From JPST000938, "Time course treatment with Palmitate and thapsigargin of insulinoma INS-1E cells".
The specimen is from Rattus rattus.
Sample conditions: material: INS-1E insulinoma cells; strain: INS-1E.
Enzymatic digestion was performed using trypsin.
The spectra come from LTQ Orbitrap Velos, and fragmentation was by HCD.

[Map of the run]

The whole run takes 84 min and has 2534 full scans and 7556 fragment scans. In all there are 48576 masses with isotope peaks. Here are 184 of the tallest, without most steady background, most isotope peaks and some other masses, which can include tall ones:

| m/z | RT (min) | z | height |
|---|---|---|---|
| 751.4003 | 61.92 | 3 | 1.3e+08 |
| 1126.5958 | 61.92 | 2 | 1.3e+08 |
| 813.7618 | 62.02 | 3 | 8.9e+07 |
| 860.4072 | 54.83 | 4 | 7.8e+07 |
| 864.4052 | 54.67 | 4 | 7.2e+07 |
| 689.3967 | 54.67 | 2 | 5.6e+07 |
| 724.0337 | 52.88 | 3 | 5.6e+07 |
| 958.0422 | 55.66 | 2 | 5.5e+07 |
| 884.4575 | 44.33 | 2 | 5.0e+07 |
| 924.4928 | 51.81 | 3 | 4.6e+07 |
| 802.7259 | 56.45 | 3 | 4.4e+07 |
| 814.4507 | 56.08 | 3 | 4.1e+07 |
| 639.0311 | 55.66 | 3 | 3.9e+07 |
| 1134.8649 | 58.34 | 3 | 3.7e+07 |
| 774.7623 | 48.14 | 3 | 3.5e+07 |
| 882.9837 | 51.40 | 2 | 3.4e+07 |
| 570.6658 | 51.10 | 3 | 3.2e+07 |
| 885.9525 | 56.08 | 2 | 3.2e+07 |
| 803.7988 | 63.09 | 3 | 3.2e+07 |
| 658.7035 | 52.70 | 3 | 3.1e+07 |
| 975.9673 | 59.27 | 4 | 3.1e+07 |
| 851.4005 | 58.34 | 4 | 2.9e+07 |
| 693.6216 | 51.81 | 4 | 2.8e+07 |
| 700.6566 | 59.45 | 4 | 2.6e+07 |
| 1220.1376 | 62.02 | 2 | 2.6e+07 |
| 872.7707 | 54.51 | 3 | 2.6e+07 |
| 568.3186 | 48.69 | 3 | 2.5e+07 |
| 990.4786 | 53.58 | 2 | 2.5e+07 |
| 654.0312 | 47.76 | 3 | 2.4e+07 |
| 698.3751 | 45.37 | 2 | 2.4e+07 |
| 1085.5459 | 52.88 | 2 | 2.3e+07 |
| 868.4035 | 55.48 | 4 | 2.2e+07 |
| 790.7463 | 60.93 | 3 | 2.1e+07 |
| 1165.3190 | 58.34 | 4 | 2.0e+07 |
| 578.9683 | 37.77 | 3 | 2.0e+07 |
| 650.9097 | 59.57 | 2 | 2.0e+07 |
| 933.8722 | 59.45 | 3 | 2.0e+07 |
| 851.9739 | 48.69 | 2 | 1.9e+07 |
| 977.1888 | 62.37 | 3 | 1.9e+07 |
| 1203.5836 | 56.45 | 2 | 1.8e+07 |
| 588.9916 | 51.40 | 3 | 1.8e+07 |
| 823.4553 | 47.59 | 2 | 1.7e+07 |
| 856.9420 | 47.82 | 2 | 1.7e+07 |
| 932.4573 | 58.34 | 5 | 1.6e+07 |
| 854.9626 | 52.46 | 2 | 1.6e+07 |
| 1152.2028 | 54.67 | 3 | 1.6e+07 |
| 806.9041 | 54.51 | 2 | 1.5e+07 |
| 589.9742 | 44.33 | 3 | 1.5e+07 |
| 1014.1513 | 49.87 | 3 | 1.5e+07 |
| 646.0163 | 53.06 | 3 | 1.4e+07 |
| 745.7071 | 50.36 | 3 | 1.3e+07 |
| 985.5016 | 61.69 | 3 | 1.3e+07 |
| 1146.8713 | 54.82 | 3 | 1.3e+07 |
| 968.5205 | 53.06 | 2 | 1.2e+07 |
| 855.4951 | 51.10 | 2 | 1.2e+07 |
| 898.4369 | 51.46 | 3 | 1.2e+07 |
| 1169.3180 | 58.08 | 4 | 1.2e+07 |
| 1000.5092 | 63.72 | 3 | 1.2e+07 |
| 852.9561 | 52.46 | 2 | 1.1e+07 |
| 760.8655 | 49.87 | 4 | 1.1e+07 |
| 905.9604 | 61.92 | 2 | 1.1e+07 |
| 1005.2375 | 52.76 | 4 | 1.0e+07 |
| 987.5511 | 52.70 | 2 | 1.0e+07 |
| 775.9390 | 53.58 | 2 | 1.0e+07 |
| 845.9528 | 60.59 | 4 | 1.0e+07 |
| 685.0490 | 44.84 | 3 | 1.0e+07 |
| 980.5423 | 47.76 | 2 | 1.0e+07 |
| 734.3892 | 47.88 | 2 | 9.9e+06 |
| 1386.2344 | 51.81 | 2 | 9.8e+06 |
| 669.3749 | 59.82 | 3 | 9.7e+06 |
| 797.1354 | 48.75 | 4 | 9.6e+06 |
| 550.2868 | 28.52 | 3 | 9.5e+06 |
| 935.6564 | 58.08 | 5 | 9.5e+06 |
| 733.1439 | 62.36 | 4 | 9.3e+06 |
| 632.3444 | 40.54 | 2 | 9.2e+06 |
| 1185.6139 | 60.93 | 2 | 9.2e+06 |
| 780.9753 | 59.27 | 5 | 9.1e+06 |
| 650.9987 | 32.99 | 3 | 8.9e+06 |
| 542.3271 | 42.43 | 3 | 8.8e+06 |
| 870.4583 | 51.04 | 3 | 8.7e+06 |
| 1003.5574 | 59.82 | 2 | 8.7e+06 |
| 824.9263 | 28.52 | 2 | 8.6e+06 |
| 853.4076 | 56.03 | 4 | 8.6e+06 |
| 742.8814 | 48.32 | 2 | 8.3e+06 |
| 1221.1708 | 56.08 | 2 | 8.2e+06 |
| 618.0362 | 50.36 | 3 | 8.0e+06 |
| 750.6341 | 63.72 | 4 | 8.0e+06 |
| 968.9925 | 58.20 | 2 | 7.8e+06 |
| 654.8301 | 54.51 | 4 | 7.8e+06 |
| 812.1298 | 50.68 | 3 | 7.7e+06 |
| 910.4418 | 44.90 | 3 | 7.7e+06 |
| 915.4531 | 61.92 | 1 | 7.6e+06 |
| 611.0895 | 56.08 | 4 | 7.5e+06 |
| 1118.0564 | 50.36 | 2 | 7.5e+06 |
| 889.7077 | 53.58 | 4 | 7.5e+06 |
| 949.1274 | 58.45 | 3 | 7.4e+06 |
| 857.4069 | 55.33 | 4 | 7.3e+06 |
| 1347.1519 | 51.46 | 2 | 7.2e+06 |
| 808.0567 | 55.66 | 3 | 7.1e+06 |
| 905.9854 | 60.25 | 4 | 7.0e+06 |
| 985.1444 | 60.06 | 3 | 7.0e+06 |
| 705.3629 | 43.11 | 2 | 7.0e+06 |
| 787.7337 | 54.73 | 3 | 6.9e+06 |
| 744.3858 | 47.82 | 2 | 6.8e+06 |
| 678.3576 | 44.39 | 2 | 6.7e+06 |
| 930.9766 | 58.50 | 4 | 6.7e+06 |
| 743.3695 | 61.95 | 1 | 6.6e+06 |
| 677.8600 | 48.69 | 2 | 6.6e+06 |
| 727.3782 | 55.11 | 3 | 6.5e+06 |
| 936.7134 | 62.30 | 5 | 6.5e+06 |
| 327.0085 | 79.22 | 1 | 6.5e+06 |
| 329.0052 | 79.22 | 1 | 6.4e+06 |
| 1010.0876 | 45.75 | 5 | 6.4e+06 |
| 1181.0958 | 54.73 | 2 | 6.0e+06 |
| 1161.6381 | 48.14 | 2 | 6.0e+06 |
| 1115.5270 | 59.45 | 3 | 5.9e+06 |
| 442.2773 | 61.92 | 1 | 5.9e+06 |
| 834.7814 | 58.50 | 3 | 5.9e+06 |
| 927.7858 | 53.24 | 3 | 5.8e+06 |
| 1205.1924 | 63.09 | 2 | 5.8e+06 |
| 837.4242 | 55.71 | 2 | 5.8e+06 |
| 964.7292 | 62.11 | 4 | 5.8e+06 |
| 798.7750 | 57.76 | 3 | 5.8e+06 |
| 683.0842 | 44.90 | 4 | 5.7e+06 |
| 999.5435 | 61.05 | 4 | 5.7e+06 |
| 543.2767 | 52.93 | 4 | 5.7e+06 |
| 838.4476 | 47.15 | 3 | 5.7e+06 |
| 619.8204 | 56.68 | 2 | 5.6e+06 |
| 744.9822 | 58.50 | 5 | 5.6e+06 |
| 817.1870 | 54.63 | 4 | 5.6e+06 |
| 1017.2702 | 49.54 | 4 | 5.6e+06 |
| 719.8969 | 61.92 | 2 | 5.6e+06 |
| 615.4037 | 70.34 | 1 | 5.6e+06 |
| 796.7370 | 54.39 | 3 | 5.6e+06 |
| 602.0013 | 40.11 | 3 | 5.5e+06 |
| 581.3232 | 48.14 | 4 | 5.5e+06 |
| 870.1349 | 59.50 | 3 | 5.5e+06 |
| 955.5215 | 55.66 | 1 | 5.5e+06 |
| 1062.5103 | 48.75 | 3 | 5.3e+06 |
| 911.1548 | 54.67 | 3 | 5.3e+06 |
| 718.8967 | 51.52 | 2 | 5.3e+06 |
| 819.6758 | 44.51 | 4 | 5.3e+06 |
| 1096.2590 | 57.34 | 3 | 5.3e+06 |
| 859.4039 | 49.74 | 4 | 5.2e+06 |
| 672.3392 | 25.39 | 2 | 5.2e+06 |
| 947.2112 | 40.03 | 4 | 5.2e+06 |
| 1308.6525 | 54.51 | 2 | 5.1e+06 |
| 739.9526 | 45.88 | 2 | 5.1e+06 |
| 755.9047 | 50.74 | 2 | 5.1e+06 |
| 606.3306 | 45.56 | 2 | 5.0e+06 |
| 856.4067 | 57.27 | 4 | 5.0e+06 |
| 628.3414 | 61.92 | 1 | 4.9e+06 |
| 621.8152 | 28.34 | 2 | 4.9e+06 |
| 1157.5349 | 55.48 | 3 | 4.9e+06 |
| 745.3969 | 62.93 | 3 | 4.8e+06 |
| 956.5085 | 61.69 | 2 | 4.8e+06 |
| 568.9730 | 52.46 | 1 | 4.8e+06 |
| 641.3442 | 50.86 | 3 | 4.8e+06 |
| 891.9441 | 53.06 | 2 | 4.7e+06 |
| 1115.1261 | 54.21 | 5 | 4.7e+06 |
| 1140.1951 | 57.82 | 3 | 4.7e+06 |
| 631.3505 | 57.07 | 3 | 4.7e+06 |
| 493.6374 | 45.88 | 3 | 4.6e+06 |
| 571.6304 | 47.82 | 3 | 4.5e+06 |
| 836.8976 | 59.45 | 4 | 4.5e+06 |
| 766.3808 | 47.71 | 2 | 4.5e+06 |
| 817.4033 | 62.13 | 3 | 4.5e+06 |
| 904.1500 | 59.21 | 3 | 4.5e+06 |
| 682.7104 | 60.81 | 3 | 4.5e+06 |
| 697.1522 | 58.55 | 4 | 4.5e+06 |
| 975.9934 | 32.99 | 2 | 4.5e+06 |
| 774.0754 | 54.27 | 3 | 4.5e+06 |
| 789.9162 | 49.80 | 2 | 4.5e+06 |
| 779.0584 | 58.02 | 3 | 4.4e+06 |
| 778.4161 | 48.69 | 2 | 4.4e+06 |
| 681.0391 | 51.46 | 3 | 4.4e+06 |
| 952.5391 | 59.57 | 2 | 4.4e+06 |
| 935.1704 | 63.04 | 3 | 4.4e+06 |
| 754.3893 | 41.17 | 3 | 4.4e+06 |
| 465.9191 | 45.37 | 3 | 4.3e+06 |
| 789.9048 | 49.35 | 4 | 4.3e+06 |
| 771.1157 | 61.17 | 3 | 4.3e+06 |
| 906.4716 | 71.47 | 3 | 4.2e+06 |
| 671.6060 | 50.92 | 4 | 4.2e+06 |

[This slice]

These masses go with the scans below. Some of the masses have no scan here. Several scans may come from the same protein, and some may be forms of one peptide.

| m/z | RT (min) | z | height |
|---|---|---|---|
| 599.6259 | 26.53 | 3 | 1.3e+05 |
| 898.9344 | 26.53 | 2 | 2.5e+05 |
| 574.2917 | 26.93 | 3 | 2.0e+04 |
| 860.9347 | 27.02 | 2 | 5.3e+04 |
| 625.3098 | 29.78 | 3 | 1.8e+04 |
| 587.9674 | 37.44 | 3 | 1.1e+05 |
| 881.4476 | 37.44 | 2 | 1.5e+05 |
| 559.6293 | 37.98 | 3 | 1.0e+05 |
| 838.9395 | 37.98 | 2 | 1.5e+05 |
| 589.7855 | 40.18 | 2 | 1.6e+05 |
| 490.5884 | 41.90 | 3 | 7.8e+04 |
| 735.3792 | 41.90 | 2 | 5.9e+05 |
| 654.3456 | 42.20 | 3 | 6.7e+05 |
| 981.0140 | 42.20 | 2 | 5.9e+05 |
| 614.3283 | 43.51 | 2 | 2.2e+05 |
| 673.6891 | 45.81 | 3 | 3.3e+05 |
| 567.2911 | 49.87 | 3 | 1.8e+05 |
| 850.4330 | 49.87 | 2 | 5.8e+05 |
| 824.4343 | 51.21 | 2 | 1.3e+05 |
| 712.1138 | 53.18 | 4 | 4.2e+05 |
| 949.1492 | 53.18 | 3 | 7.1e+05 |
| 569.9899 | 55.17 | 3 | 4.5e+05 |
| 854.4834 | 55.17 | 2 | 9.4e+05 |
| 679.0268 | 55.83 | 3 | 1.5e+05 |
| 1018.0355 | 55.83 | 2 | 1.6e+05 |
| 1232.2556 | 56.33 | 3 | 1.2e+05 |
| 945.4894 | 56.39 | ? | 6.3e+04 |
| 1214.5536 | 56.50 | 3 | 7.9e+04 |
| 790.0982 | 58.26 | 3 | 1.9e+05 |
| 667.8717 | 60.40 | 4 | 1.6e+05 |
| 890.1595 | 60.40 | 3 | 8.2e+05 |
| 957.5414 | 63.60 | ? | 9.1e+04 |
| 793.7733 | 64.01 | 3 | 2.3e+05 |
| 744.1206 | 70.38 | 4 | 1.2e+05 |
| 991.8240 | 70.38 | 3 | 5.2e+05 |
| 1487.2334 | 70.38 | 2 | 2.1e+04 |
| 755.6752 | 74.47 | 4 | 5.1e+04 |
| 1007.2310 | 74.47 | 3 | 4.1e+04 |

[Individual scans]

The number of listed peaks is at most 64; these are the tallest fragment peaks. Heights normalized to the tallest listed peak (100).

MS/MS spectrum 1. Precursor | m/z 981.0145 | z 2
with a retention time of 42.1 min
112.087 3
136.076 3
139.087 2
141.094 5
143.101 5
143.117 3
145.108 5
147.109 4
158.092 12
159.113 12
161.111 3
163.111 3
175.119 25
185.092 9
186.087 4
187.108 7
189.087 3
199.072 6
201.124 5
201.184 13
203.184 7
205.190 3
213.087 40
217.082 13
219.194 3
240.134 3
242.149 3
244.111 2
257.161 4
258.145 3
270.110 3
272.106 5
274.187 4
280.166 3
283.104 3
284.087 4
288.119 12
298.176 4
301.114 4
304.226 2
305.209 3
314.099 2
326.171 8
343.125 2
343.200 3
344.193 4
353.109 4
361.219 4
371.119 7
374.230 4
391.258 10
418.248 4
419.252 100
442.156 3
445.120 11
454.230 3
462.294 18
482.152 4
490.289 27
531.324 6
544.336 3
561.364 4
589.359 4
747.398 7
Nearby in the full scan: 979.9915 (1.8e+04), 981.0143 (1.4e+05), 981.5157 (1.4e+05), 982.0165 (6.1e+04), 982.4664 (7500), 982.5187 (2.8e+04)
Candidate: (itraq8)-NAVPDIQGDSEAVSVR, 0.99
Protein: cAMP-dependent protein kinase inhibitor gamma (Pkig, F7F4X2, Rattus norvegicus)
Peak labels: 112.087 immonium R-NH3, 158.092 y1-NH3, 159.113 VS-CO internal, 175.119 y1, 185.092 PD-CO internal, 186.087 QG internal, 187.108 VS internal, 189.087 SE-CO internal, 199.072 SE-H2O internal, 213.087 PD internal, 217.082 SE internal, 240.134 AVS-H2O internal, 242.149 IQ internal, 257.161 y2-NH3, 258.145 AVS internal, 270.110 SEA-H2O internal, 274.187 y2, 288.119 SEA internal, 301.114 QGD internal, 305.209 intact tag, 326.171 PDI internal, 344.193 y3-NH3, 361.219 y3, 391.258 a1, 419.252 b1, 454.230 PDIQ internal, 462.294 a2, 490.289 b2, 531.324 y5, 561.364 a3, 589.359 b3, 747.398 y7

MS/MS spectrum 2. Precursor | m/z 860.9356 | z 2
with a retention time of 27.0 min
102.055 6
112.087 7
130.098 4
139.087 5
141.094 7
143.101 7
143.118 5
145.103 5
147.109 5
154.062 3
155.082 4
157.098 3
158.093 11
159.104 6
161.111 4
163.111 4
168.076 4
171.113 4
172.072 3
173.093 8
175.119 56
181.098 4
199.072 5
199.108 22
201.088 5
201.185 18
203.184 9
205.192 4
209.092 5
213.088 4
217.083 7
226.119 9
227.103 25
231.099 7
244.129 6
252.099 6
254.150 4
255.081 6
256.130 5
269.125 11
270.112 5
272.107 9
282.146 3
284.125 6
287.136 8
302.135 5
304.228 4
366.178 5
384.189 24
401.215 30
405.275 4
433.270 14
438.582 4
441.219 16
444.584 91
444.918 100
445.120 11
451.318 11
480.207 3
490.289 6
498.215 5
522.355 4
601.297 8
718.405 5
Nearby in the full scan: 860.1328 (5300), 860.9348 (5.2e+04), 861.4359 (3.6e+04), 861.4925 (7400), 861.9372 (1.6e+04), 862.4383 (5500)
Candidate: (itraq8)-QGLDTATEAEPER, 0.99
Protein: Family with sequence similarity 83, member H (Fam83h, A0A0G2K8J4, Rattus norvegicus)
Peak labels: 102.055 immonium E, 112.087 immonium R-NH3, 158.093 y1-NH3, 175.119 y1, 284.125 ATE-H2O internal, 287.136 y2-NH3, 302.135 ATE internal, 384.189 y3-NH3, 401.215 y3, 405.275 a1, 433.270 b1, 490.289 b2, 601.297 y5, 718.405 b4

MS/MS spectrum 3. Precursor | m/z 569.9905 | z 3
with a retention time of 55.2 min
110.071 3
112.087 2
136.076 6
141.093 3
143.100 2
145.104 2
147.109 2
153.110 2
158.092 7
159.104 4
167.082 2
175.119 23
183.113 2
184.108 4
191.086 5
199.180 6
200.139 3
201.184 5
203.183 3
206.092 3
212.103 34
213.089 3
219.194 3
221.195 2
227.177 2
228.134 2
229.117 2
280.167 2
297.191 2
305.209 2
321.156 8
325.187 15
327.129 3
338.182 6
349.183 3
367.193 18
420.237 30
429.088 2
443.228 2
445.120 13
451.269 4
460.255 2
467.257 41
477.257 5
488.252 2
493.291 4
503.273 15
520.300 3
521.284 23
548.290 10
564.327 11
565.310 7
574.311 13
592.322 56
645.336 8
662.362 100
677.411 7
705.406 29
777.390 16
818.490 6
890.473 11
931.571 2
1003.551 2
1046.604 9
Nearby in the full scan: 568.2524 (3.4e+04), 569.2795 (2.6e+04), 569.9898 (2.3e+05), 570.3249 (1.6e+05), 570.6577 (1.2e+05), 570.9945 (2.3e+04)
Candidate: (itraq8)-DTALLLDPNIYR, 0.99
Protein: AE binding protein 2 (Aebp2, A0A8I6A054, Rattus norvegicus)
Peak labels: 112.087 immonium R-NH3, 136.076 immonium Y, 158.092 y1-NH3, 175.119 y1, 184.108 PN-CO internal, 199.180 LL-CO internal, 200.139 NI-CO internal, 212.103 PN internal, 213.089 DP internal, 227.177 LL internal, 228.134 NI internal, 229.117 LD internal, 305.209 intact tag, 321.156 y2-NH3, 325.187 PNI internal, 327.129 DPN internal, 338.182 y2, 420.237 b1, 451.269 y3, 488.252 PNIY internal, 493.291 a2, 503.273 b2-H2O, 521.284 b2, 548.290 y4-NH3, 565.310 y4, 574.311 b3-H2O, 592.322 b3, 645.336 y5-NH3, 662.362 y5, 677.411 a4, 705.406 b4, 777.390 y6, 818.490 b5, 890.473 y7, 931.571 b6, 1003.551 y8, 1046.604 b7

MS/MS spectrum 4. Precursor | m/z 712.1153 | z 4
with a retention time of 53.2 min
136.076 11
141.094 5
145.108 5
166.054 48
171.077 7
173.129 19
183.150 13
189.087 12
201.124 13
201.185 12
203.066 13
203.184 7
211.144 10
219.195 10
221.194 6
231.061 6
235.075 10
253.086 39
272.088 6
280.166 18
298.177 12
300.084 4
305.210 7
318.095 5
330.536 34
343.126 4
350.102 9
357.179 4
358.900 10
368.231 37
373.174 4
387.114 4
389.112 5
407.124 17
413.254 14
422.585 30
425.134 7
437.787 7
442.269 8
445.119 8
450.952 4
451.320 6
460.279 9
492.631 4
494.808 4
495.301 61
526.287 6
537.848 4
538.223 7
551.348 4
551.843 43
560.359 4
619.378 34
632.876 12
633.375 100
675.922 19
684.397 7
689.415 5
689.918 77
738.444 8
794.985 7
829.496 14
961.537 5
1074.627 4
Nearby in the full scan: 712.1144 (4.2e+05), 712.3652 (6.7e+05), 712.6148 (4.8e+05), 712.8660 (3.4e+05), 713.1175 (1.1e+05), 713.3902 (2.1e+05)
Candidate: (itraq8)-HK(itraq8)DLYLPLSLDDSDSLGDSM(ox), 0.99
Protein: Neuronal migration protein doublecortin (Dcx, Q9ESI7, Rattus norvegicus)
Peak labels: 136.076 immonium Y, 166.054 y1, 173.129 LS-CO internal, 183.150 LP-CO internal, 189.087 y2-CH4SO, 201.124 LS internal, 203.066 DS internal, 211.144 LP internal, 231.061 DD internal, 235.075 y2-H2O, 253.086 y2, 280.166 PLS-H2O internal, 298.177 PLS internal, 300.084 DDS-H2O internal, 305.210 intact tag, 318.095 DDS internal, 330.536 b3+++, 350.102 y3-H2O, 368.231 b4+++, 373.174 DSLG internal, 407.124 y4-H2O, 422.585 b5+++, 425.134 y4, 437.787 b2++, 442.269 b1, 460.279 b6+++, 492.631 b7+++, 495.301 b3++, 526.287 PLSLD internal, 538.223 y5, 551.843 b4++, 633.375 b5++, 689.918 b6++, 738.444 b7++, 794.985 b8++, 829.496 b9-H2O++

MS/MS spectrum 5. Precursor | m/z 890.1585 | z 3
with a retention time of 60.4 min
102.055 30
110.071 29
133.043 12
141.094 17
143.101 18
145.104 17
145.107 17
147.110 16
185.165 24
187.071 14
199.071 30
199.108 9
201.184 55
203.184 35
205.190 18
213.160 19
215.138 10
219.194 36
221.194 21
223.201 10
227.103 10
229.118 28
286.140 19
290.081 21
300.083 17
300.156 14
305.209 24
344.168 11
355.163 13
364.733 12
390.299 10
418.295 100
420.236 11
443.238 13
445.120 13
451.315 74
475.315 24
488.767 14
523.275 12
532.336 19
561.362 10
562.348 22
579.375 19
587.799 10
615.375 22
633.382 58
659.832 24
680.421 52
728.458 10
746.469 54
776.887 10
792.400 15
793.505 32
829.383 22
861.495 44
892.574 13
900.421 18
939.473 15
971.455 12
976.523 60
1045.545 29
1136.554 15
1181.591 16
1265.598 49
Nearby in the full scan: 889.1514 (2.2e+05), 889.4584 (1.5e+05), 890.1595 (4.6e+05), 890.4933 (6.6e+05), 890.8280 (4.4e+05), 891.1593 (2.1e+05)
Candidate: (itraq8)-LGGTIDDC(cam)ELVEGLVLTQK(itraq8), 0.99
Protein: T-complex protein 1 subunit delta (Cct4, Q7TPB1, Rattus norvegicus)
Peak labels: 102.055 immonium E, 133.043 immonium C(cam), 185.165 LV-CO internal, 187.071 EG internal, 213.160 LV internal, 215.138 TI internal, 229.118 ID internal, 286.140 VEG internal, 290.081 C(cam)E internal, 300.156 EGL internal, 305.209 intact tag, 390.299 a1, 418.295 b1, 451.315 y1, 475.315 b2, 532.336 b3, 561.362 y2-H2O, 562.348 y2-NH3, 579.375 y2, 615.375 b4-H2O, 633.382 b4, 680.421 y3, 728.458 b5-H2O, 746.469 b5, 793.505 y4, 861.495 b6, 892.574 y5, 976.523 b7, 1136.554 b8, 1265.598 b9
Apparently also in the isolation window: (itraq8)-DSLGDFIEHYAQLGPSSPEQLAAGAEEGGGPR [z=4] - 443.238 y5, 792.400 b5, 829.383 y9, 900.421 y10, 939.473 b6, 971.455 y11, 1181.591 b8

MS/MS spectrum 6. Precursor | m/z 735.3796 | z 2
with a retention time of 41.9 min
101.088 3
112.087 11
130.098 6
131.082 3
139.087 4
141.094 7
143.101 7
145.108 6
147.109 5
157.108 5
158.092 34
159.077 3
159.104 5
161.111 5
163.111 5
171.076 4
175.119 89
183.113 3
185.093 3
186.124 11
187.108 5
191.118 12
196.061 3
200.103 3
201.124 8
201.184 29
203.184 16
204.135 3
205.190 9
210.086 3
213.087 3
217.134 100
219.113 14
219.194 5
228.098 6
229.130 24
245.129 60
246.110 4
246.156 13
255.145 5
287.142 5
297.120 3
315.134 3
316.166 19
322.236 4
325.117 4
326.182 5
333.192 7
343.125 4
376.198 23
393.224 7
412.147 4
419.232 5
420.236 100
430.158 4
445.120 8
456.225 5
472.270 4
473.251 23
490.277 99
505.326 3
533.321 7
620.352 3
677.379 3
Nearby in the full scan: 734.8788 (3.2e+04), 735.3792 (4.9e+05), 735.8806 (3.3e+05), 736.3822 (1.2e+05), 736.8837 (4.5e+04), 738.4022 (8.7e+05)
Candidate: (itraq8)-DISGTSDPFAR, 0.99
Protein: RAS protein activator like 1 (Rasal1, D3ZHY9, Rattus norvegicus)
Peak labels: 112.087 immonium R-NH3, 131.082 GT-CO internal, 157.108 y1-H2O, 158.092 y1-NH3, 159.077 GT internal, 175.119 y1, 183.113 IS-H2O internal, 185.093 DP-CO internal, 191.118 FA-CO internal, 201.124 IS internal, 213.087 DP internal, 217.134 PF-CO internal, 219.113 FA internal, 228.098 SGT-H2O internal, 229.130 y2-NH3, 245.129 PF internal, 246.110 SGT internal, 246.156 y2, 316.166 PFA internal, 376.198 y3-NH3, 393.224 y3, 420.236 b1, 472.270 y4-H2O, 473.251 y4-NH3, 490.277 y4, 505.326 a2, 533.321 b2, 620.352 b3, 677.379 b4

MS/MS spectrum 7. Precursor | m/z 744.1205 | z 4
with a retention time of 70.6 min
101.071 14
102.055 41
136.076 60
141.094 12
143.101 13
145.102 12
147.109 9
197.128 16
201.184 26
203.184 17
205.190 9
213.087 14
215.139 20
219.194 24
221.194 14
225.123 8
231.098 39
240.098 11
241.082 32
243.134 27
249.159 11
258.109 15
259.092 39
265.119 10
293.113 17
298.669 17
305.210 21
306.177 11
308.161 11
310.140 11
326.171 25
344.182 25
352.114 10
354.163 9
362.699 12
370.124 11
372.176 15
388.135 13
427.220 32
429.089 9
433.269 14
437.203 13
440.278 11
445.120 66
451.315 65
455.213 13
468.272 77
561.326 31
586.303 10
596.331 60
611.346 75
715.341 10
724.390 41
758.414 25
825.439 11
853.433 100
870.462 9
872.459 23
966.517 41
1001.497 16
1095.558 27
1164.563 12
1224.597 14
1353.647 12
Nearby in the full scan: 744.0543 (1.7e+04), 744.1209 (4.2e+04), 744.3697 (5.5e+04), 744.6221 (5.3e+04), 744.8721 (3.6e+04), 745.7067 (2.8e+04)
Candidate: (itraq8)-YQQELEEEITELYENFC(cam)K(itraq8), 0.99
Protein: Atlastin-3 (Atl3, Q0ZHH6, Rattus norvegicus)
Peak labels: 101.071 immonium Q, 102.055 immonium E, 136.076 immonium Y, 197.128 IT-H2O internal, 213.087 TE-H2O internal, 215.139 IT internal, 225.123 EL-H2O internal, 231.098 TE internal, 240.098 QE-H2O internal, 241.082 EE-H2O internal, 243.134 EL internal, 258.109 QE internal, 259.092 EE internal, 265.119 YE-CO internal, 293.113 YE internal, 305.210 intact tag, 306.177 y2++, 326.171 EIT-H2O internal, 344.182 EIT internal, 354.163 ELE-H2O internal, 370.124 EEE-H2O internal, 372.176 ELE internal, 388.135 EEE internal, 440.278 a1, 451.315 y1, 468.272 b1, 596.331 b2, 611.346 y2, 724.390 b3, 758.414 y3, 825.439 a4, 853.433 b4, 872.459 y4, 966.517 b5, 1001.497 y5, 1095.558 b6, 1164.563 y6, 1224.597 b7, 1353.647 b8

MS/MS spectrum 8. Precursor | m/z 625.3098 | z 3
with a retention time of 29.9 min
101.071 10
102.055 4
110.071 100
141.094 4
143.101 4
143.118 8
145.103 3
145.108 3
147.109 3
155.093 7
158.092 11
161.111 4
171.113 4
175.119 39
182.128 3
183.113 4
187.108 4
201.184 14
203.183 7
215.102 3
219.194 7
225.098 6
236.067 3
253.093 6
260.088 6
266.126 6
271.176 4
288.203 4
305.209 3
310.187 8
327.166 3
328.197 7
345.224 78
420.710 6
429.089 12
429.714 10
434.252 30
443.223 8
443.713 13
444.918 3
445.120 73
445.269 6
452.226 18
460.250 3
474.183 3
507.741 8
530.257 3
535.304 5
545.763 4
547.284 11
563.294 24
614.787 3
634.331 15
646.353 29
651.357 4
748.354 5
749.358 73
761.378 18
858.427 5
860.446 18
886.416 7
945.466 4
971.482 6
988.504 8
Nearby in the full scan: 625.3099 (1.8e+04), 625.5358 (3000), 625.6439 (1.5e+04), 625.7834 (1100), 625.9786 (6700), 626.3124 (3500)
Candidate: (itraq8)-EEADHQVDVSDGIR, 0.99
Protein: Guanine nucleotide exchange factor DBS (Mcf2l, Q63406, Rattus norvegicus)
Peak labels: 101.071 immonium Q, 102.055 immonium E, 110.071 immonium H, 143.118 GI-CO internal, 158.092 y1-NH3, 171.113 GI internal, 175.119 y1, 187.108 VS internal, 215.102 VD internal, 225.098 DH-CO internal, 253.093 DH internal, 260.088 SDG internal, 266.126 HQ internal, 271.176 y2-NH3, 288.203 y2, 305.209 intact tag, 328.197 y3-NH3, 345.224 y3, 434.252 b1, 443.223 y4-NH3, 443.713 b5++, 460.250 y4, 507.741 b6++, 530.257 y5-NH3, 535.304 a2, 547.284 y5, 563.294 b2, 614.787 b8++, 634.331 b3, 646.353 y6, 749.358 b4, 761.378 y7, 858.427 a5, 860.446 y8, 886.416 b5, 971.482 y9-NH3, 988.504 y9

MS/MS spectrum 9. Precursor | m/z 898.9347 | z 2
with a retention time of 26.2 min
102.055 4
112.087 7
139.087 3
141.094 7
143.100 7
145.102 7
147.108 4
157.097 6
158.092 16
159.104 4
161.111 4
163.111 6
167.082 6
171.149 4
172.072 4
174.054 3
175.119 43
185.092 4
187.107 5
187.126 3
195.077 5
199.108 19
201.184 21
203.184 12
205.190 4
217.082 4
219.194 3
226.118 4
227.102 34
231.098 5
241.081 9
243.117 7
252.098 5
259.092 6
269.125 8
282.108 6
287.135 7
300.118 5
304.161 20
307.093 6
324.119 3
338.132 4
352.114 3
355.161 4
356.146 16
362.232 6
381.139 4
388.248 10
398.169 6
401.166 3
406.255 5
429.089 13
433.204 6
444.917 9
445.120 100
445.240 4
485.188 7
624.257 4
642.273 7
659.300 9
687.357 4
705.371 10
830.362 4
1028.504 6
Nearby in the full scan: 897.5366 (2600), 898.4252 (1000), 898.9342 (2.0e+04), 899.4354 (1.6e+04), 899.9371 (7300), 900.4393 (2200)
Candidate: (itraq8)-TM(ox)TDVVGNPEEER, 0.99
Protein: SWI/SNF related, matrix associated, actin dependent regulator of chromatin, subfamily d, member 1 (Smarcd1, D3ZBS9, Rattus norvegicus)
Peak labels: 102.055 immonium E, 112.087 immonium R-NH3, 158.092 y1-NH3, 175.119 y1, 269.125 GNP internal, 287.135 y2-NH3, 304.161 y2, 338.132 PEE-H2O internal, 356.146 PEE internal, 398.169 GNPE internal, 433.204 y3, 485.188 PEEE internal, 642.273 y5-NH3, 659.300 y5, 705.371 b4-CH4SO, 830.362 y7, 1028.504 y9

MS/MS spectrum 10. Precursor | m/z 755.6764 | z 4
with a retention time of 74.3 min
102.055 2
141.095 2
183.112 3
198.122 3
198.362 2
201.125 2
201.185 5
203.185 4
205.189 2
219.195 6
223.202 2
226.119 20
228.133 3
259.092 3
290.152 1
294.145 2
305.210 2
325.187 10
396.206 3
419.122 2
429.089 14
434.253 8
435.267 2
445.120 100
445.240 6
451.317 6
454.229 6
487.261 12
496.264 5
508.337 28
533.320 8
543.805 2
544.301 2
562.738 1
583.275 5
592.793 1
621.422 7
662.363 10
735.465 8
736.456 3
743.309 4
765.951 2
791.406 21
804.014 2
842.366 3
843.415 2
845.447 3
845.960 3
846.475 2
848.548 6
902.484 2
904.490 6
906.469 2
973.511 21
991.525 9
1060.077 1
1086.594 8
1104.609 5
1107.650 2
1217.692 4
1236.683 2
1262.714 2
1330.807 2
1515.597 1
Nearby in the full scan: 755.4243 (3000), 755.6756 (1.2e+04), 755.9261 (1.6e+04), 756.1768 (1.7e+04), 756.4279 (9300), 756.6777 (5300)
Candidate: (itraq8)-EVEEISLLLPQVEEC(cam)VLNLGK(itraq8), 0.99
Protein: Nucleolar protein 56 (Nop56, F7FCF9, Rattus norvegicus)
Peak labels: 102.055 immonium E, 305.210 intact tag, 325.187 PQV internal, 419.122 EEC(cam) internal, 434.253 b1, 451.317 y1, 454.229 PQVE internal, 508.337 y2, 533.320 b2, 583.275 PQVEE internal, 621.422 y3, 662.363 b3, 735.465 y4, 736.456 y4 M+1, 743.309 PQVEEC(cam) internal, 791.406 b4, 845.447 y12++, 845.960 y12++ M+1, 846.475 y12++ M+2, 848.548 y5, 904.490 b5, 973.511 b6-H2O, 991.525 b6, 1086.594 b7-H2O, 1104.609 b7, 1107.650 y7, 1217.692 b8, 1236.683 y8

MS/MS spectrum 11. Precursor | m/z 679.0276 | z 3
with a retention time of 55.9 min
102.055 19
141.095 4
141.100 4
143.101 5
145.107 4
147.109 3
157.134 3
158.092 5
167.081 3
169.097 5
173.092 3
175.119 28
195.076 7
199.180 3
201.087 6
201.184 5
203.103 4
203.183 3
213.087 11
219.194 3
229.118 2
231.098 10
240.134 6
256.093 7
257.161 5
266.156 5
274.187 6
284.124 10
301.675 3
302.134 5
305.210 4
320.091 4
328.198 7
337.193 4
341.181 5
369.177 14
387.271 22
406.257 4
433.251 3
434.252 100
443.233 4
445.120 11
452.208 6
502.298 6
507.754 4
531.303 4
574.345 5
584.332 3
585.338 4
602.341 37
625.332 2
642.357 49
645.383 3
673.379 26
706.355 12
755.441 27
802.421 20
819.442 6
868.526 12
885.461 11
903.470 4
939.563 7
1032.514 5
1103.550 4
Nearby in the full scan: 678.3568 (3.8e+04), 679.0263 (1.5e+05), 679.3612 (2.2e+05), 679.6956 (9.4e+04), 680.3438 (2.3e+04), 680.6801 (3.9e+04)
Candidate: (itraq8)-EPAAETEALLGM(ox)DLVR, 0.99
Protein: Secernin-1 (Scrn1, Q6AY84, Rattus norvegicus)
Peak labels: 102.055 immonium E, 141.100 PA-CO internal, 158.092 y1-NH3, 169.097 PA internal, 173.092 AE-CO internal, 175.119 y1, 201.087 AE internal, 203.103 ET-CO internal, 213.087 ET-H2O internal, 229.118 DL internal, 231.098 ET internal, 240.134 PAA internal, 257.161 y2-NH3, 274.187 y2, 284.124 AET-H2O internal, 302.134 AET internal, 305.210 intact tag, 320.091 GM(ox)D internal, 369.177 PAAE internal, 387.271 y3, 406.257 a1, 434.252 b1, 502.298 y4, 531.303 b2, 574.345 a3, 584.332 b3-H2O, 585.338 y5-CH4SO, 602.341 b3, 642.357 y6-CH4SO, 645.383 a4, 673.379 b4, 706.355 y6, 755.441 y7-CH4SO, 802.421 b5, 819.442 y7, 868.526 y8-CH4SO, 885.461 b6-H2O, 903.470 b6, 939.563 y9-CH4SO, 1032.514 b7, 1103.550 b8

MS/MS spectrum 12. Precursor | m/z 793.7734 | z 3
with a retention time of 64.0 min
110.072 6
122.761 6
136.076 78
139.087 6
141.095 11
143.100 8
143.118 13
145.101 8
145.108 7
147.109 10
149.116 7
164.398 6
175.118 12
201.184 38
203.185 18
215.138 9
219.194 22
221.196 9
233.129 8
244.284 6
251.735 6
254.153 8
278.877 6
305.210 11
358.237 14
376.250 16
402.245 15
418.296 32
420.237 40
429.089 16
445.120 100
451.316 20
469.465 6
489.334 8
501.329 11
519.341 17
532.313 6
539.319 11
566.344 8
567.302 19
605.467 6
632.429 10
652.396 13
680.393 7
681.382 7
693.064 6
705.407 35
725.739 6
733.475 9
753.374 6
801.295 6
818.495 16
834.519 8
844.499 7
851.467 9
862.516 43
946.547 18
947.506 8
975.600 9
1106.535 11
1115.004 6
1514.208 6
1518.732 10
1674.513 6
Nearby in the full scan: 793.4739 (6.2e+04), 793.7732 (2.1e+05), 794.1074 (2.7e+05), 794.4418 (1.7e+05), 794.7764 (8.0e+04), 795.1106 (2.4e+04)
Candidate: no peptide assigned
A peptide near this m/z would explain some peaks: (itraq8)-ALSEIAGITLPYDTLDQVR [z=3] - 175.118 y1, 402.245 y3, 489.334 b2, 705.407 b4, 818.495 b5, 946.547 b7, 1106.535 y9

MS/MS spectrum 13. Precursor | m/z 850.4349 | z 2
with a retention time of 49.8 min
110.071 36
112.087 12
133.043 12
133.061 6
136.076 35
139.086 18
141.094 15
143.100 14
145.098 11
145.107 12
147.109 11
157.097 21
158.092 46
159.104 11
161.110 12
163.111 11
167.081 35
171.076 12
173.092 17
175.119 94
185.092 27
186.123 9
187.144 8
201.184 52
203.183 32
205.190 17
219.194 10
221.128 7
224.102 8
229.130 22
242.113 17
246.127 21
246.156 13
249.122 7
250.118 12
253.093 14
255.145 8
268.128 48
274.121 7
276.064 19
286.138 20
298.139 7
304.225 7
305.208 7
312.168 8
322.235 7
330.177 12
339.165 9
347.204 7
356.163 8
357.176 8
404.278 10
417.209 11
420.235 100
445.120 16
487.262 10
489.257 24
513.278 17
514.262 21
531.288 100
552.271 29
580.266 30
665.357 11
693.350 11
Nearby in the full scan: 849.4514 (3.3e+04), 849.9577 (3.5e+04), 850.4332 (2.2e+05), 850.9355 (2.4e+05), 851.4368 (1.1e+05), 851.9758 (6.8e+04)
Candidate: (itraq8)-DC(cam)IFTIDPSTAR, 0.99
Protein: DIS3-like exonuclease 2 (Dis3l2, A0A0G2K6W6, Rattus norvegicus)
Peak labels: 112.087 immonium R-NH3, 133.043 immonium C(cam), 145.098 TA-CO internal, 157.097 PS-CO internal, 158.092 y1-NH3, 167.081 PS-H2O internal, 173.092 TA internal, 175.119 y1, 185.092 PS internal, 221.128 FT-CO internal, 229.130 y2-NH3, 246.127 C(cam)I-CO internal, 246.156 y2, 249.122 FT internal, 268.128 PST-H2O internal, 274.121 C(cam)I internal, 286.138 PST internal, 305.208 intact tag, 330.177 y3-NH3, 347.204 y3, 357.176 PSTA internal, 417.209 y4-NH3, 420.235 b1, 513.278 y5-H2O, 514.262 y5-NH3, 531.288 y5, 552.271 a2, 580.266 b2, 665.357 a3, 693.350 b3

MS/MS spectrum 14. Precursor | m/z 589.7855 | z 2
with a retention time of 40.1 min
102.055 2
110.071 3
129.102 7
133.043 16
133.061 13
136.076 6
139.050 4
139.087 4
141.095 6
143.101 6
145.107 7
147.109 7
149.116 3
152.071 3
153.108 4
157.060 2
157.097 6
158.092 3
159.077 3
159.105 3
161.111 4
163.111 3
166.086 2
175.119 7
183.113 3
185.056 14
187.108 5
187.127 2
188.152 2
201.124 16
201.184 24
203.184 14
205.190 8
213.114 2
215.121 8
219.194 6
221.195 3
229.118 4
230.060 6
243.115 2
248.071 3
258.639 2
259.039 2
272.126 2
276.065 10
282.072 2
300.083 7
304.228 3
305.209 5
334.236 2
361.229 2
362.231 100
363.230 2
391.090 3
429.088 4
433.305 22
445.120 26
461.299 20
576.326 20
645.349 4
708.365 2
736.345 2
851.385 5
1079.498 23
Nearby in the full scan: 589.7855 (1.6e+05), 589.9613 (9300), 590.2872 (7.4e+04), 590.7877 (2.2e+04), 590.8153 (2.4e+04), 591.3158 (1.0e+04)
Candidate: (ac)-GDM(ox)GDPPK(itraq8), 0.60
Protein: Insulin gene enhancer protein ISL-1 (Isl1, P61374, Rattus norvegicus), if the peptide is right
Peak labels: 305.209 intact tag, 433.305 y1-H2O, 1079.498 y7

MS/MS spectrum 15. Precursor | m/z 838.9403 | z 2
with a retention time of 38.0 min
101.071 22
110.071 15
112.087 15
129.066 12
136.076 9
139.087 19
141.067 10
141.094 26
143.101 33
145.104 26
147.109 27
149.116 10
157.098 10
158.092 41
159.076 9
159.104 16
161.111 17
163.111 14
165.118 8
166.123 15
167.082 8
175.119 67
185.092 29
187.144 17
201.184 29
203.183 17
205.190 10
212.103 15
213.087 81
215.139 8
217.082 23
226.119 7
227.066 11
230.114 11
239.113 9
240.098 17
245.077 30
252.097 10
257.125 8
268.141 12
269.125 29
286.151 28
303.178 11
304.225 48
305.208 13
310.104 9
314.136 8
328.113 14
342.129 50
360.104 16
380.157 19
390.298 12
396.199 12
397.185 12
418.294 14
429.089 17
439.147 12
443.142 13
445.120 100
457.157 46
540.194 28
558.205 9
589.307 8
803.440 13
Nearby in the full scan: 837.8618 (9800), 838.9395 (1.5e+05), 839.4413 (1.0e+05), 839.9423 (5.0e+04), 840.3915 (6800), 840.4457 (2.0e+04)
Candidate: (itraq8)-IPDEDTIGTQQR, 0.90
Protein: R3H domain containing 1 (R3hdm1, F1LNT3, Rattus norvegicus)
Peak labels: 101.071 immonium Q, 112.087 immonium R-NH3, 158.092 y1-NH3, 175.119 y1, 286.151 y2-NH3, 303.178 y2, 305.208 intact tag, 390.298 a1, 418.294 b1, 589.307 y5, 803.440 y7

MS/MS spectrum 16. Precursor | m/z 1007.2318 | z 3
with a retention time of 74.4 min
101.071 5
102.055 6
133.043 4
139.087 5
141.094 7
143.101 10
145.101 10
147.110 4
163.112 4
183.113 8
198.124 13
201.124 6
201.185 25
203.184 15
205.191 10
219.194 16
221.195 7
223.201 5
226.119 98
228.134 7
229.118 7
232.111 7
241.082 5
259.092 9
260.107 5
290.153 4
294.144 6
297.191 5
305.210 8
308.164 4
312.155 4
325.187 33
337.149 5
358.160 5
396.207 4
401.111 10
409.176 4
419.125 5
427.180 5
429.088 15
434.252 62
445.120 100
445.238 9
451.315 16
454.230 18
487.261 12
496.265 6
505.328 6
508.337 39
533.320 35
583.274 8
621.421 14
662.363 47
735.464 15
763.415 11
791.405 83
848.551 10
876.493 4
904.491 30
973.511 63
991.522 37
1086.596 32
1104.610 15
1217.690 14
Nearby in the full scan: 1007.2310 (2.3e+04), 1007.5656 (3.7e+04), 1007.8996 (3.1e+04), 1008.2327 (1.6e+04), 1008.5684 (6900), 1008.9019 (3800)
Same neutral mass as scan 10, at another charge and at about the same time. The peaks in common include scan 10's b6, b7, b8, y1, y2, y3, y4 and y5.
Candidate: (itraq8)-EVEEISLLLPQVEEC(cam)VLNLGK(itraq8), 0.99
Protein: Nucleolar protein 56 (Nop56, F7FCF9, Rattus norvegicus)
Peak labels: 101.071 immonium Q, 102.055 immonium E, 133.043 immonium C(cam), 183.113 IS-H2O internal, 198.124 PQ-CO internal, 201.124 IS internal, 226.119 PQ internal, 228.134 QV internal, 229.118 VE internal, 232.111 C(cam)V-CO internal, 241.082 EE-H2O internal, 259.092 EE internal, 260.107 C(cam)V internal, 305.210 intact tag, 325.187 PQV internal, 358.160 VEE internal, 401.111 EEC(cam)-H2O internal, 419.125 EEC(cam) internal, 434.252 b1, 451.315 y1, 454.230 PQVE internal, 505.328 a2, 508.337 y2, 533.320 b2, 583.274 PQVEE internal, 621.421 y3, 662.363 b3, 735.464 y4, 763.415 a4, 791.405 b4, 848.551 y5, 876.493 a5, 904.491 b5, 973.511 b6-H2O, 991.522 b6, 1086.596 b7-H2O, 1104.610 b7, 1217.690 b8

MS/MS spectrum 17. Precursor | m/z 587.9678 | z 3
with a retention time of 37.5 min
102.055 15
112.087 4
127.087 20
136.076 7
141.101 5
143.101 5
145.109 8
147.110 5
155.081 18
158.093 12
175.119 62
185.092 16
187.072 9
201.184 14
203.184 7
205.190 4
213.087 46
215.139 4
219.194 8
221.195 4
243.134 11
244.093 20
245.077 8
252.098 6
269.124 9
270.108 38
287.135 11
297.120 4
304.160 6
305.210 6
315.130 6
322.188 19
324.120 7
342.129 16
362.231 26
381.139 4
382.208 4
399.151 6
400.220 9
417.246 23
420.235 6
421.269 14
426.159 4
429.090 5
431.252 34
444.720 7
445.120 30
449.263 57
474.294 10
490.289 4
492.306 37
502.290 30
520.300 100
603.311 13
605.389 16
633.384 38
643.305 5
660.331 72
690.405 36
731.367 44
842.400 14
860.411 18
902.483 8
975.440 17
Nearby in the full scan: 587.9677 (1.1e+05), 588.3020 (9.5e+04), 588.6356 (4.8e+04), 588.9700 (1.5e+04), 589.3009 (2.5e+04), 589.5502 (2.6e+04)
Candidate: (itraq8)-GSALGPDEAGGELER, 0.99
Protein: RCG54528 (rCG_54528, A6JB13, Rattus norvegicus)
Peak labels: 102.055 immonium E, 112.087 immonium R-NH3, 127.087 GP-CO internal, 155.081 GP internal, 158.093 y1-NH3, 175.119 y1, 185.092 PD-CO internal, 187.072 GE internal, 213.087 PD internal, 215.139 EL-CO internal, 243.134 EL internal, 244.093 GGE internal, 245.077 DE internal, 270.108 GPD internal, 287.135 y2-NH3, 304.160 y2, 305.210 intact tag, 315.130 EAGG internal, 324.120 PDE-H2O internal, 342.129 PDE internal, 362.231 b1, 399.151 GPDE internal, 400.220 y3-NH3, 417.246 y3, 421.269 a2, 431.252 b2-H2O, 449.263 b2, 492.306 a3, 502.290 b3-H2O, 520.300 b3, 603.311 y5, 605.389 a4, 633.384 b4, 643.305 y6-NH3, 660.331 y6, 690.405 b5, 731.367 y7, 842.400 y8-H2O, 860.411 y8, 902.483 b7, 975.440 y9

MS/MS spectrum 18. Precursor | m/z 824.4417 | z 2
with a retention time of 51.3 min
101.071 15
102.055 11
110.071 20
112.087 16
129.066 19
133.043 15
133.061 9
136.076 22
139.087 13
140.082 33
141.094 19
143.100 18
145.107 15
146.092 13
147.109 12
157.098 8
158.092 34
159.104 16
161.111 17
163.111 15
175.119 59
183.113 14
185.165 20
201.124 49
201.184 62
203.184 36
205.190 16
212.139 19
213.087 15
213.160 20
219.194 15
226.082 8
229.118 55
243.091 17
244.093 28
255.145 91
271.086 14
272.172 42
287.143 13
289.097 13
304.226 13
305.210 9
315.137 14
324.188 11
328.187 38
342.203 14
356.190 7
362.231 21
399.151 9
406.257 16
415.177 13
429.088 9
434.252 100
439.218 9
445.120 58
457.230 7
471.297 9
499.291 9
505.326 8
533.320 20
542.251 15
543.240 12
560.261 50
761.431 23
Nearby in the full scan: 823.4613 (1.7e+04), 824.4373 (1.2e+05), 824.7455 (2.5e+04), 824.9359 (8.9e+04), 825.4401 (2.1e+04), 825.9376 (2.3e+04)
Candidate: (itraq8)-EVLDLVDQC(cam)PR, 0.90
Protein: UMP-CMP kinase 2, mitochondrial (Cmpk2, D3ZC63, Rattus norvegicus)
Peak labels: 101.071 immonium Q, 102.055 immonium E, 112.087 immonium R-NH3, 133.043 immonium C(cam), 158.092 y1-NH3, 175.119 y1, 255.145 y2-NH3, 272.172 y2, 305.210 intact tag, 328.187 VLD internal, 342.203 LDL internal, 406.257 a1, 415.177 y3-NH3, 434.252 b1, 505.326 a2, 533.320 b2, 542.251 y4-H2O, 543.240 y4-NH3, 560.261 y4, 761.431 b4

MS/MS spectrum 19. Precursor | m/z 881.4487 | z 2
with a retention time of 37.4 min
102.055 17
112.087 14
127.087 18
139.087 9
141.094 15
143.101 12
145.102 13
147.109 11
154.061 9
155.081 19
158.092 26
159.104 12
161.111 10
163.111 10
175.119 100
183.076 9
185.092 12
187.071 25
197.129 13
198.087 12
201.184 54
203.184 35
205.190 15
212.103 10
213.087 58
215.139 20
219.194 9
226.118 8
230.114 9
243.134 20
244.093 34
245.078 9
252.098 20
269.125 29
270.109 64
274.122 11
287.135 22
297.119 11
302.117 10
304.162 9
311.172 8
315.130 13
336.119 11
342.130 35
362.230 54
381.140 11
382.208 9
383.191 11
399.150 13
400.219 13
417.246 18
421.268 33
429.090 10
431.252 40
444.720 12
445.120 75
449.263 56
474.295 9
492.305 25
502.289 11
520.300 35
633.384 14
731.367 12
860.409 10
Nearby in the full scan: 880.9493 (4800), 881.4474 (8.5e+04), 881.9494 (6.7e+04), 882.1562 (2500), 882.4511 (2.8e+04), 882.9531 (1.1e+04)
Same neutral mass as scan 17, at another charge and at about the same time. Shared peaks include scan 17's b2, b3, b4, y1, y2, y3, y7 and y8.
Candidate: (itraq8)-GSALGPDEAGGELER, 0.99
Protein: RCG54528 (rCG_54528, A6JB13, Rattus norvegicus)
Peak labels: 102.055 immonium E, 112.087 immonium R-NH3, 158.092 y1-NH3, 175.119 y1, 244.093 GGE internal, 270.109 GPD internal, 287.135 y2-NH3, 304.162 y2, 315.130 EAGG internal, 342.130 PDE internal, 362.230 b1, 383.191 LGPD internal, 399.150 GPDE internal, 400.219 y3-NH3, 417.246 y3, 421.268 a2, 431.252 b2-H2O, 449.263 b2, 492.305 a3, 502.289 b3-H2O, 520.300 b3, 633.384 b4, 731.367 y7, 860.409 y8

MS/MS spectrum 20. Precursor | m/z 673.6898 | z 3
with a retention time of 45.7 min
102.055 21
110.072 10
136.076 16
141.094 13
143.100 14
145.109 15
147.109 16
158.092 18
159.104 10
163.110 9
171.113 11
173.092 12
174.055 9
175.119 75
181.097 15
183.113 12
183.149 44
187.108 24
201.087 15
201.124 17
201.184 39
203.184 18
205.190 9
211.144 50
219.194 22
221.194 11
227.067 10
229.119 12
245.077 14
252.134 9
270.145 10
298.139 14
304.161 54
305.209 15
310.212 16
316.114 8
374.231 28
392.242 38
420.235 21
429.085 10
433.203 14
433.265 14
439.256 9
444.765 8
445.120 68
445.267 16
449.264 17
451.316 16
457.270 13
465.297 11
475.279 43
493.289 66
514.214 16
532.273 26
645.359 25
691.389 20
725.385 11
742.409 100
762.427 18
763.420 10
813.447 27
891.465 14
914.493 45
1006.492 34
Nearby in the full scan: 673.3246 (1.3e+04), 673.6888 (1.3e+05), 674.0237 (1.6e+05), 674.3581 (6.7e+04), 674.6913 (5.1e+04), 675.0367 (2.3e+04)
Candidate: (itraq8)-STPTAEDVTAPLVEER, 0.99
Protein: Microtubule-associated protein tau (Mapt, P19332, Rattus norvegicus)
Peak labels: 102.055 immonium E, 158.092 y1-NH3, 173.092 TA internal, 175.119 y1, 183.113 VT-H2O internal, 183.149 PL-CO internal, 201.087 AE internal, 201.124 VT internal, 211.144 PL internal, 227.067 ED-H2O internal, 229.119 VE internal, 245.077 ED internal, 252.134 PTA-H2O internal, 270.145 PTA internal, 304.161 y2, 305.209 intact tag, 310.212 PLV internal, 316.114 AED internal, 392.242 b1, 433.203 y3, 439.256 PLVE internal, 465.297 a2, 475.279 b2-H2O, 493.289 b2, 514.214 PTAED internal, 532.273 y4, 645.359 y5, 691.389 b4, 725.385 y6-NH3, 742.409 y6, 762.427 b5, 763.420 b5 M+1, 813.447 y7, 891.465 b6, 914.493 y8, 1006.492 b7

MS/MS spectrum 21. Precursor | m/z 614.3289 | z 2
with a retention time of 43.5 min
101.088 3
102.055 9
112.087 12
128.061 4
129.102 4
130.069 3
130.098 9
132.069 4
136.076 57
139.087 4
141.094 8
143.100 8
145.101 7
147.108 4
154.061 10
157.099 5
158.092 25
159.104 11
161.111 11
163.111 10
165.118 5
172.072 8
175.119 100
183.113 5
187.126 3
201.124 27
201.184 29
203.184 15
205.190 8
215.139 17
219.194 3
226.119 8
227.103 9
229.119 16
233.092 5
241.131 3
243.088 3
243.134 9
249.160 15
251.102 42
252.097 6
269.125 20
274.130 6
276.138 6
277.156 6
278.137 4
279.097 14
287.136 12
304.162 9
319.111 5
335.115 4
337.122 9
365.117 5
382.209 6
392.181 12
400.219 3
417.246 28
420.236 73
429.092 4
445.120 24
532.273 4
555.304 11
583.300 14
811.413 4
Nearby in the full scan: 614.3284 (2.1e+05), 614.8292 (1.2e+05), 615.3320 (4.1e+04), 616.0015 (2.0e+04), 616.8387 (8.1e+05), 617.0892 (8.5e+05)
Candidate: (itraq8)-DYLDLER, 0.99
Protein: HEXIM P-TEFb complex subunit 2 (Hexim2, A6HJQ2, Rattus norvegicus)
Peak labels: 102.055 immonium E, 112.087 immonium R-NH3, 136.076 immonium Y, 158.092 y1-NH3, 175.119 y1, 201.124 LD-CO internal, 215.139 LE-CO internal, 229.119 LD internal, 243.134 LE internal, 249.160 YL-CO internal, 277.156 YL internal, 287.136 y2-NH3, 304.162 y2, 392.181 YLD internal, 400.219 y3-NH3, 417.246 y3, 420.236 b1, 532.273 y4, 555.304 a2, 583.300 b2, 811.413 b4

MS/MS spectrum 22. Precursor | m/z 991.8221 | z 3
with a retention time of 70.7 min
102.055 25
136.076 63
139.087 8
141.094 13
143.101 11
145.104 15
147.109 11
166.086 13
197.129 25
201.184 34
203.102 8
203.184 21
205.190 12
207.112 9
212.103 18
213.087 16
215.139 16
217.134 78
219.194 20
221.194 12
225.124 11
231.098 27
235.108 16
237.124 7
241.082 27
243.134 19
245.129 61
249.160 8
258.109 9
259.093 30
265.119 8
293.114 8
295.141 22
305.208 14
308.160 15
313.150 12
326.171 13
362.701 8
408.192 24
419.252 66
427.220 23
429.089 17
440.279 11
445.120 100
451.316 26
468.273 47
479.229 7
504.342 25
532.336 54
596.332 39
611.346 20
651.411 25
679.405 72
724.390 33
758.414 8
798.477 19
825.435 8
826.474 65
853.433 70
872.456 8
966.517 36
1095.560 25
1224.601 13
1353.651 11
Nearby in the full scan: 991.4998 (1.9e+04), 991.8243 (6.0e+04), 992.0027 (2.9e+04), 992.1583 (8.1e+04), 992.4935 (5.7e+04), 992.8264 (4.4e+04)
The same neutral mass as scan 7, at another charge and at about the same time. The peaks in common include scan 7's b5, b6, b7, b8, y1, y2, y3 and y4.
Candidate: (itraq8)-YQQELEEEITELYENFC(cam)K(itraq8), 0.99
Protein: Atlastin-3 (Atl3, Q0ZHH6, Rattus norvegicus)
Peak labels: 102.055 immonium E, 136.076 immonium Y, 305.208 intact tag, 440.279 a1, 451.316 y1, 468.273 b1, 596.332 b2, 611.346 y2, 724.390 b3, 758.414 y3, 825.435 a4, 853.433 b4, 872.456 y4, 966.517 b5, 1095.560 b6, 1224.601 b7, 1353.651 b8

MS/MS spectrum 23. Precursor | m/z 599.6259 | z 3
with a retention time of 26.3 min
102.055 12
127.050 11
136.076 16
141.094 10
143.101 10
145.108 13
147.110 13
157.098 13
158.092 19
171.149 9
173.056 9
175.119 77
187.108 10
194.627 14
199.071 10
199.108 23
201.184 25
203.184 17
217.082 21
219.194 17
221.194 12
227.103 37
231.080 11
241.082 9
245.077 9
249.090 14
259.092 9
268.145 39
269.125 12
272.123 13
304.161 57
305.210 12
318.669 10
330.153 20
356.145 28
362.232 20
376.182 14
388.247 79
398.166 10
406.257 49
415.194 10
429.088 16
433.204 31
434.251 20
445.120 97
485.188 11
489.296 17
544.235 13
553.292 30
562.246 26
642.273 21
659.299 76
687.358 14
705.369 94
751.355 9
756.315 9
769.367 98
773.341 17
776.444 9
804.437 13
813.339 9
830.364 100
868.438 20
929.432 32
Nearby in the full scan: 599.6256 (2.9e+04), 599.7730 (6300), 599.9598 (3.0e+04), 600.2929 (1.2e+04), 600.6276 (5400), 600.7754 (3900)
Same neutral mass as scan 9, at another charge and at about the same time. Recurring here: that scan's y1, y2, y3, y5 and y7.
Candidate: (itraq8)-TM(ox)TDVVGNPEEER, 0.99
Protein: SWI/SNF related, matrix associated, actin dependent regulator of chromatin, subfamily d, member 1 (Smarcd1, D3ZBS9, Rattus norvegicus)
Peak labels: 102.055 immonium E, 157.098 VG internal, 158.092 y1-NH3, 175.119 y1, 199.071 TD-H2O internal, 199.108 PE-CO internal, 217.082 TD internal, 227.103 PE internal, 231.080 M(ox)T-H2O internal, 241.082 EE-H2O internal, 249.090 M(ox)T internal, 259.092 EE internal, 269.125 GNP internal, 304.161 y2, 305.210 intact tag, 330.153 y5++, 356.145 PEE internal, 398.166 GNPE internal, 406.257 b1, 415.194 y3-H2O, 433.204 y3, 485.188 PEEE internal, 489.296 b2-CH4SO, 544.235 y4-H2O, 553.292 b2, 562.246 y4, 642.273 y5-NH3, 659.299 y5, 705.369 b4-CH4SO, 751.355 b4-H2O, 756.315 y6-NH3, 769.367 b4, 773.341 y6, 804.437 b5-CH4SO, 813.339 y7-NH3, 830.364 y7, 868.438 b5, 929.432 y8

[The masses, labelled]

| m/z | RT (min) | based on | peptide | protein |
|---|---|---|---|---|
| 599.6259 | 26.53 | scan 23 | (itraq8)-TM(ox)TDVVGNPEEER | Smarcd1 |
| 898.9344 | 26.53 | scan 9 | (itraq8)-TM(ox)TDVVGNPEEER | Smarcd1 |
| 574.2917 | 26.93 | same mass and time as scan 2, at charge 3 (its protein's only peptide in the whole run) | (itraq8)-QGLDTATEAEPER | Fam83h (rests on one peptide) |
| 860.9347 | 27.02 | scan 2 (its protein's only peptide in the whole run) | (itraq8)-QGLDTATEAEPER | Fam83h (rests on one peptide) |
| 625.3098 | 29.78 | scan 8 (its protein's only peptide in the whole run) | (itraq8)-EEADHQVDVSDGIR | Mcf2l (rests on one peptide) |
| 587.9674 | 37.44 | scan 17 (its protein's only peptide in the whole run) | (itraq8)-GSALGPDEAGGELER | RCG54528 (A6JB13) (rests on one peptide) |
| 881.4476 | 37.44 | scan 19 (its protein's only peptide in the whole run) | (itraq8)-GSALGPDEAGGELER | RCG54528 (A6JB13) (rests on one peptide) |
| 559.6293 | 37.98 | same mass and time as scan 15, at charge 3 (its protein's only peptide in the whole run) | (itraq8)-IPDEDTIGTQQR | R3hdm1 (rests on one peptide) |
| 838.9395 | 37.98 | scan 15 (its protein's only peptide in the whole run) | (itraq8)-IPDEDTIGTQQR | R3hdm1 (rests on one peptide) |
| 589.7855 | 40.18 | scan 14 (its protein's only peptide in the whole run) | (ac)-GDM(ox)GDPPK(itraq8) (uncertain) | Isl1, if the peptide is right (rests on one peptide) |
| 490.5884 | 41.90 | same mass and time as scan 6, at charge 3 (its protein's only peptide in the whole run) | (itraq8)-DISGTSDPFAR | Rasal1 (rests on one peptide) |
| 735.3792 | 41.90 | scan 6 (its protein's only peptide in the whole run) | (itraq8)-DISGTSDPFAR | Rasal1 (rests on one peptide) |
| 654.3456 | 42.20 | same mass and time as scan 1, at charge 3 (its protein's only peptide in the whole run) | (itraq8)-NAVPDIQGDSEAVSVR | Pkig (rests on one peptide) |
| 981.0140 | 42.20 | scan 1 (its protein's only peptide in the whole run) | (itraq8)-NAVPDIQGDSEAVSVR | Pkig (rests on one peptide) |
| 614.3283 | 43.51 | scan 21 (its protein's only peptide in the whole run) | (itraq8)-DYLDLER | Hexim2 (rests on one peptide) |
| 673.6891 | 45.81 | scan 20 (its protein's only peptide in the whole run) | (itraq8)-STPTAEDVTAPLVEER | Mapt (rests on one peptide) |
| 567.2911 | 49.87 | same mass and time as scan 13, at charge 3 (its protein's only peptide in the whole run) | (itraq8)-DC(cam)IFTIDPSTAR | Dis3l2 (rests on one peptide) |
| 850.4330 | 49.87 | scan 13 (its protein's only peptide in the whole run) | (itraq8)-DC(cam)IFTIDPSTAR | Dis3l2 (rests on one peptide) |
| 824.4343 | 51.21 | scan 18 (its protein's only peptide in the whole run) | (itraq8)-EVLDLVDQC(cam)PR | Cmpk2 (rests on one peptide) |
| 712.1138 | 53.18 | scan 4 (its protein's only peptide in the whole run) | (itraq8)-HK(itraq8)DLYLPLSLDDSDSLGDSM(ox) | Dcx (rests on one peptide) |
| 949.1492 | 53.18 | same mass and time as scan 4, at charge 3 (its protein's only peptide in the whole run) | (itraq8)-HK(itraq8)DLYLPLSLDDSDSLGDSM(ox) | Dcx (rests on one peptide) |
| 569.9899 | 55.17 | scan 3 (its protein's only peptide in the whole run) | (itraq8)-DTALLLDPNIYR | Aebp2 (rests on one peptide) |
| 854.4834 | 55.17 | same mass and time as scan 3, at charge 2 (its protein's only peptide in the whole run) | (itraq8)-DTALLLDPNIYR | Aebp2 (rests on one peptide) |
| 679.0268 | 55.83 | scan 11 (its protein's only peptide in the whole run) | (itraq8)-EPAAETEALLGM(ox)DLVR | Scrn1 (rests on one peptide) |
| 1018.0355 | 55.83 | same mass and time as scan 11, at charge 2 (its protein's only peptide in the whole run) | (itraq8)-EPAAETEALLGM(ox)DLVR | Scrn1 (rests on one peptide) |
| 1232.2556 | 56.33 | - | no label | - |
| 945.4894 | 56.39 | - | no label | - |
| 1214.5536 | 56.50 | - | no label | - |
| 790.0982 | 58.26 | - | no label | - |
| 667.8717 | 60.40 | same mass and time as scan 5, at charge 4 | (itraq8)-LGGTIDDC(cam)ELVEGLVLTQK(itraq8) | Cct4 |
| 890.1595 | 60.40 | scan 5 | (itraq8)-LGGTIDDC(cam)ELVEGLVLTQK(itraq8) | Cct4 |
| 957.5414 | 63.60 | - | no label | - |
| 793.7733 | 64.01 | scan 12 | no label | - |
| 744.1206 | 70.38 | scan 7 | (itraq8)-YQQELEEEITELYENFC(cam)K(itraq8) | Atl3 |
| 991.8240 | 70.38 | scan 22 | (itraq8)-YQQELEEEITELYENFC(cam)K(itraq8) | Atl3 |
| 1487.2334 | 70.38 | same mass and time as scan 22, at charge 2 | (itraq8)-YQQELEEEITELYENFC(cam)K(itraq8) | Atl3 |
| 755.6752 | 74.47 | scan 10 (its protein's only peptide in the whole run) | (itraq8)-EVEEISLLLPQVEEC(cam)VLNLGK(itraq8) | Nop56 (rests on one peptide) |
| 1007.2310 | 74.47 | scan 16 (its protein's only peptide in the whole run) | (itraq8)-EVEEISLLLPQVEEC(cam)VLNLGK(itraq8) | Nop56 (rests on one peptide) |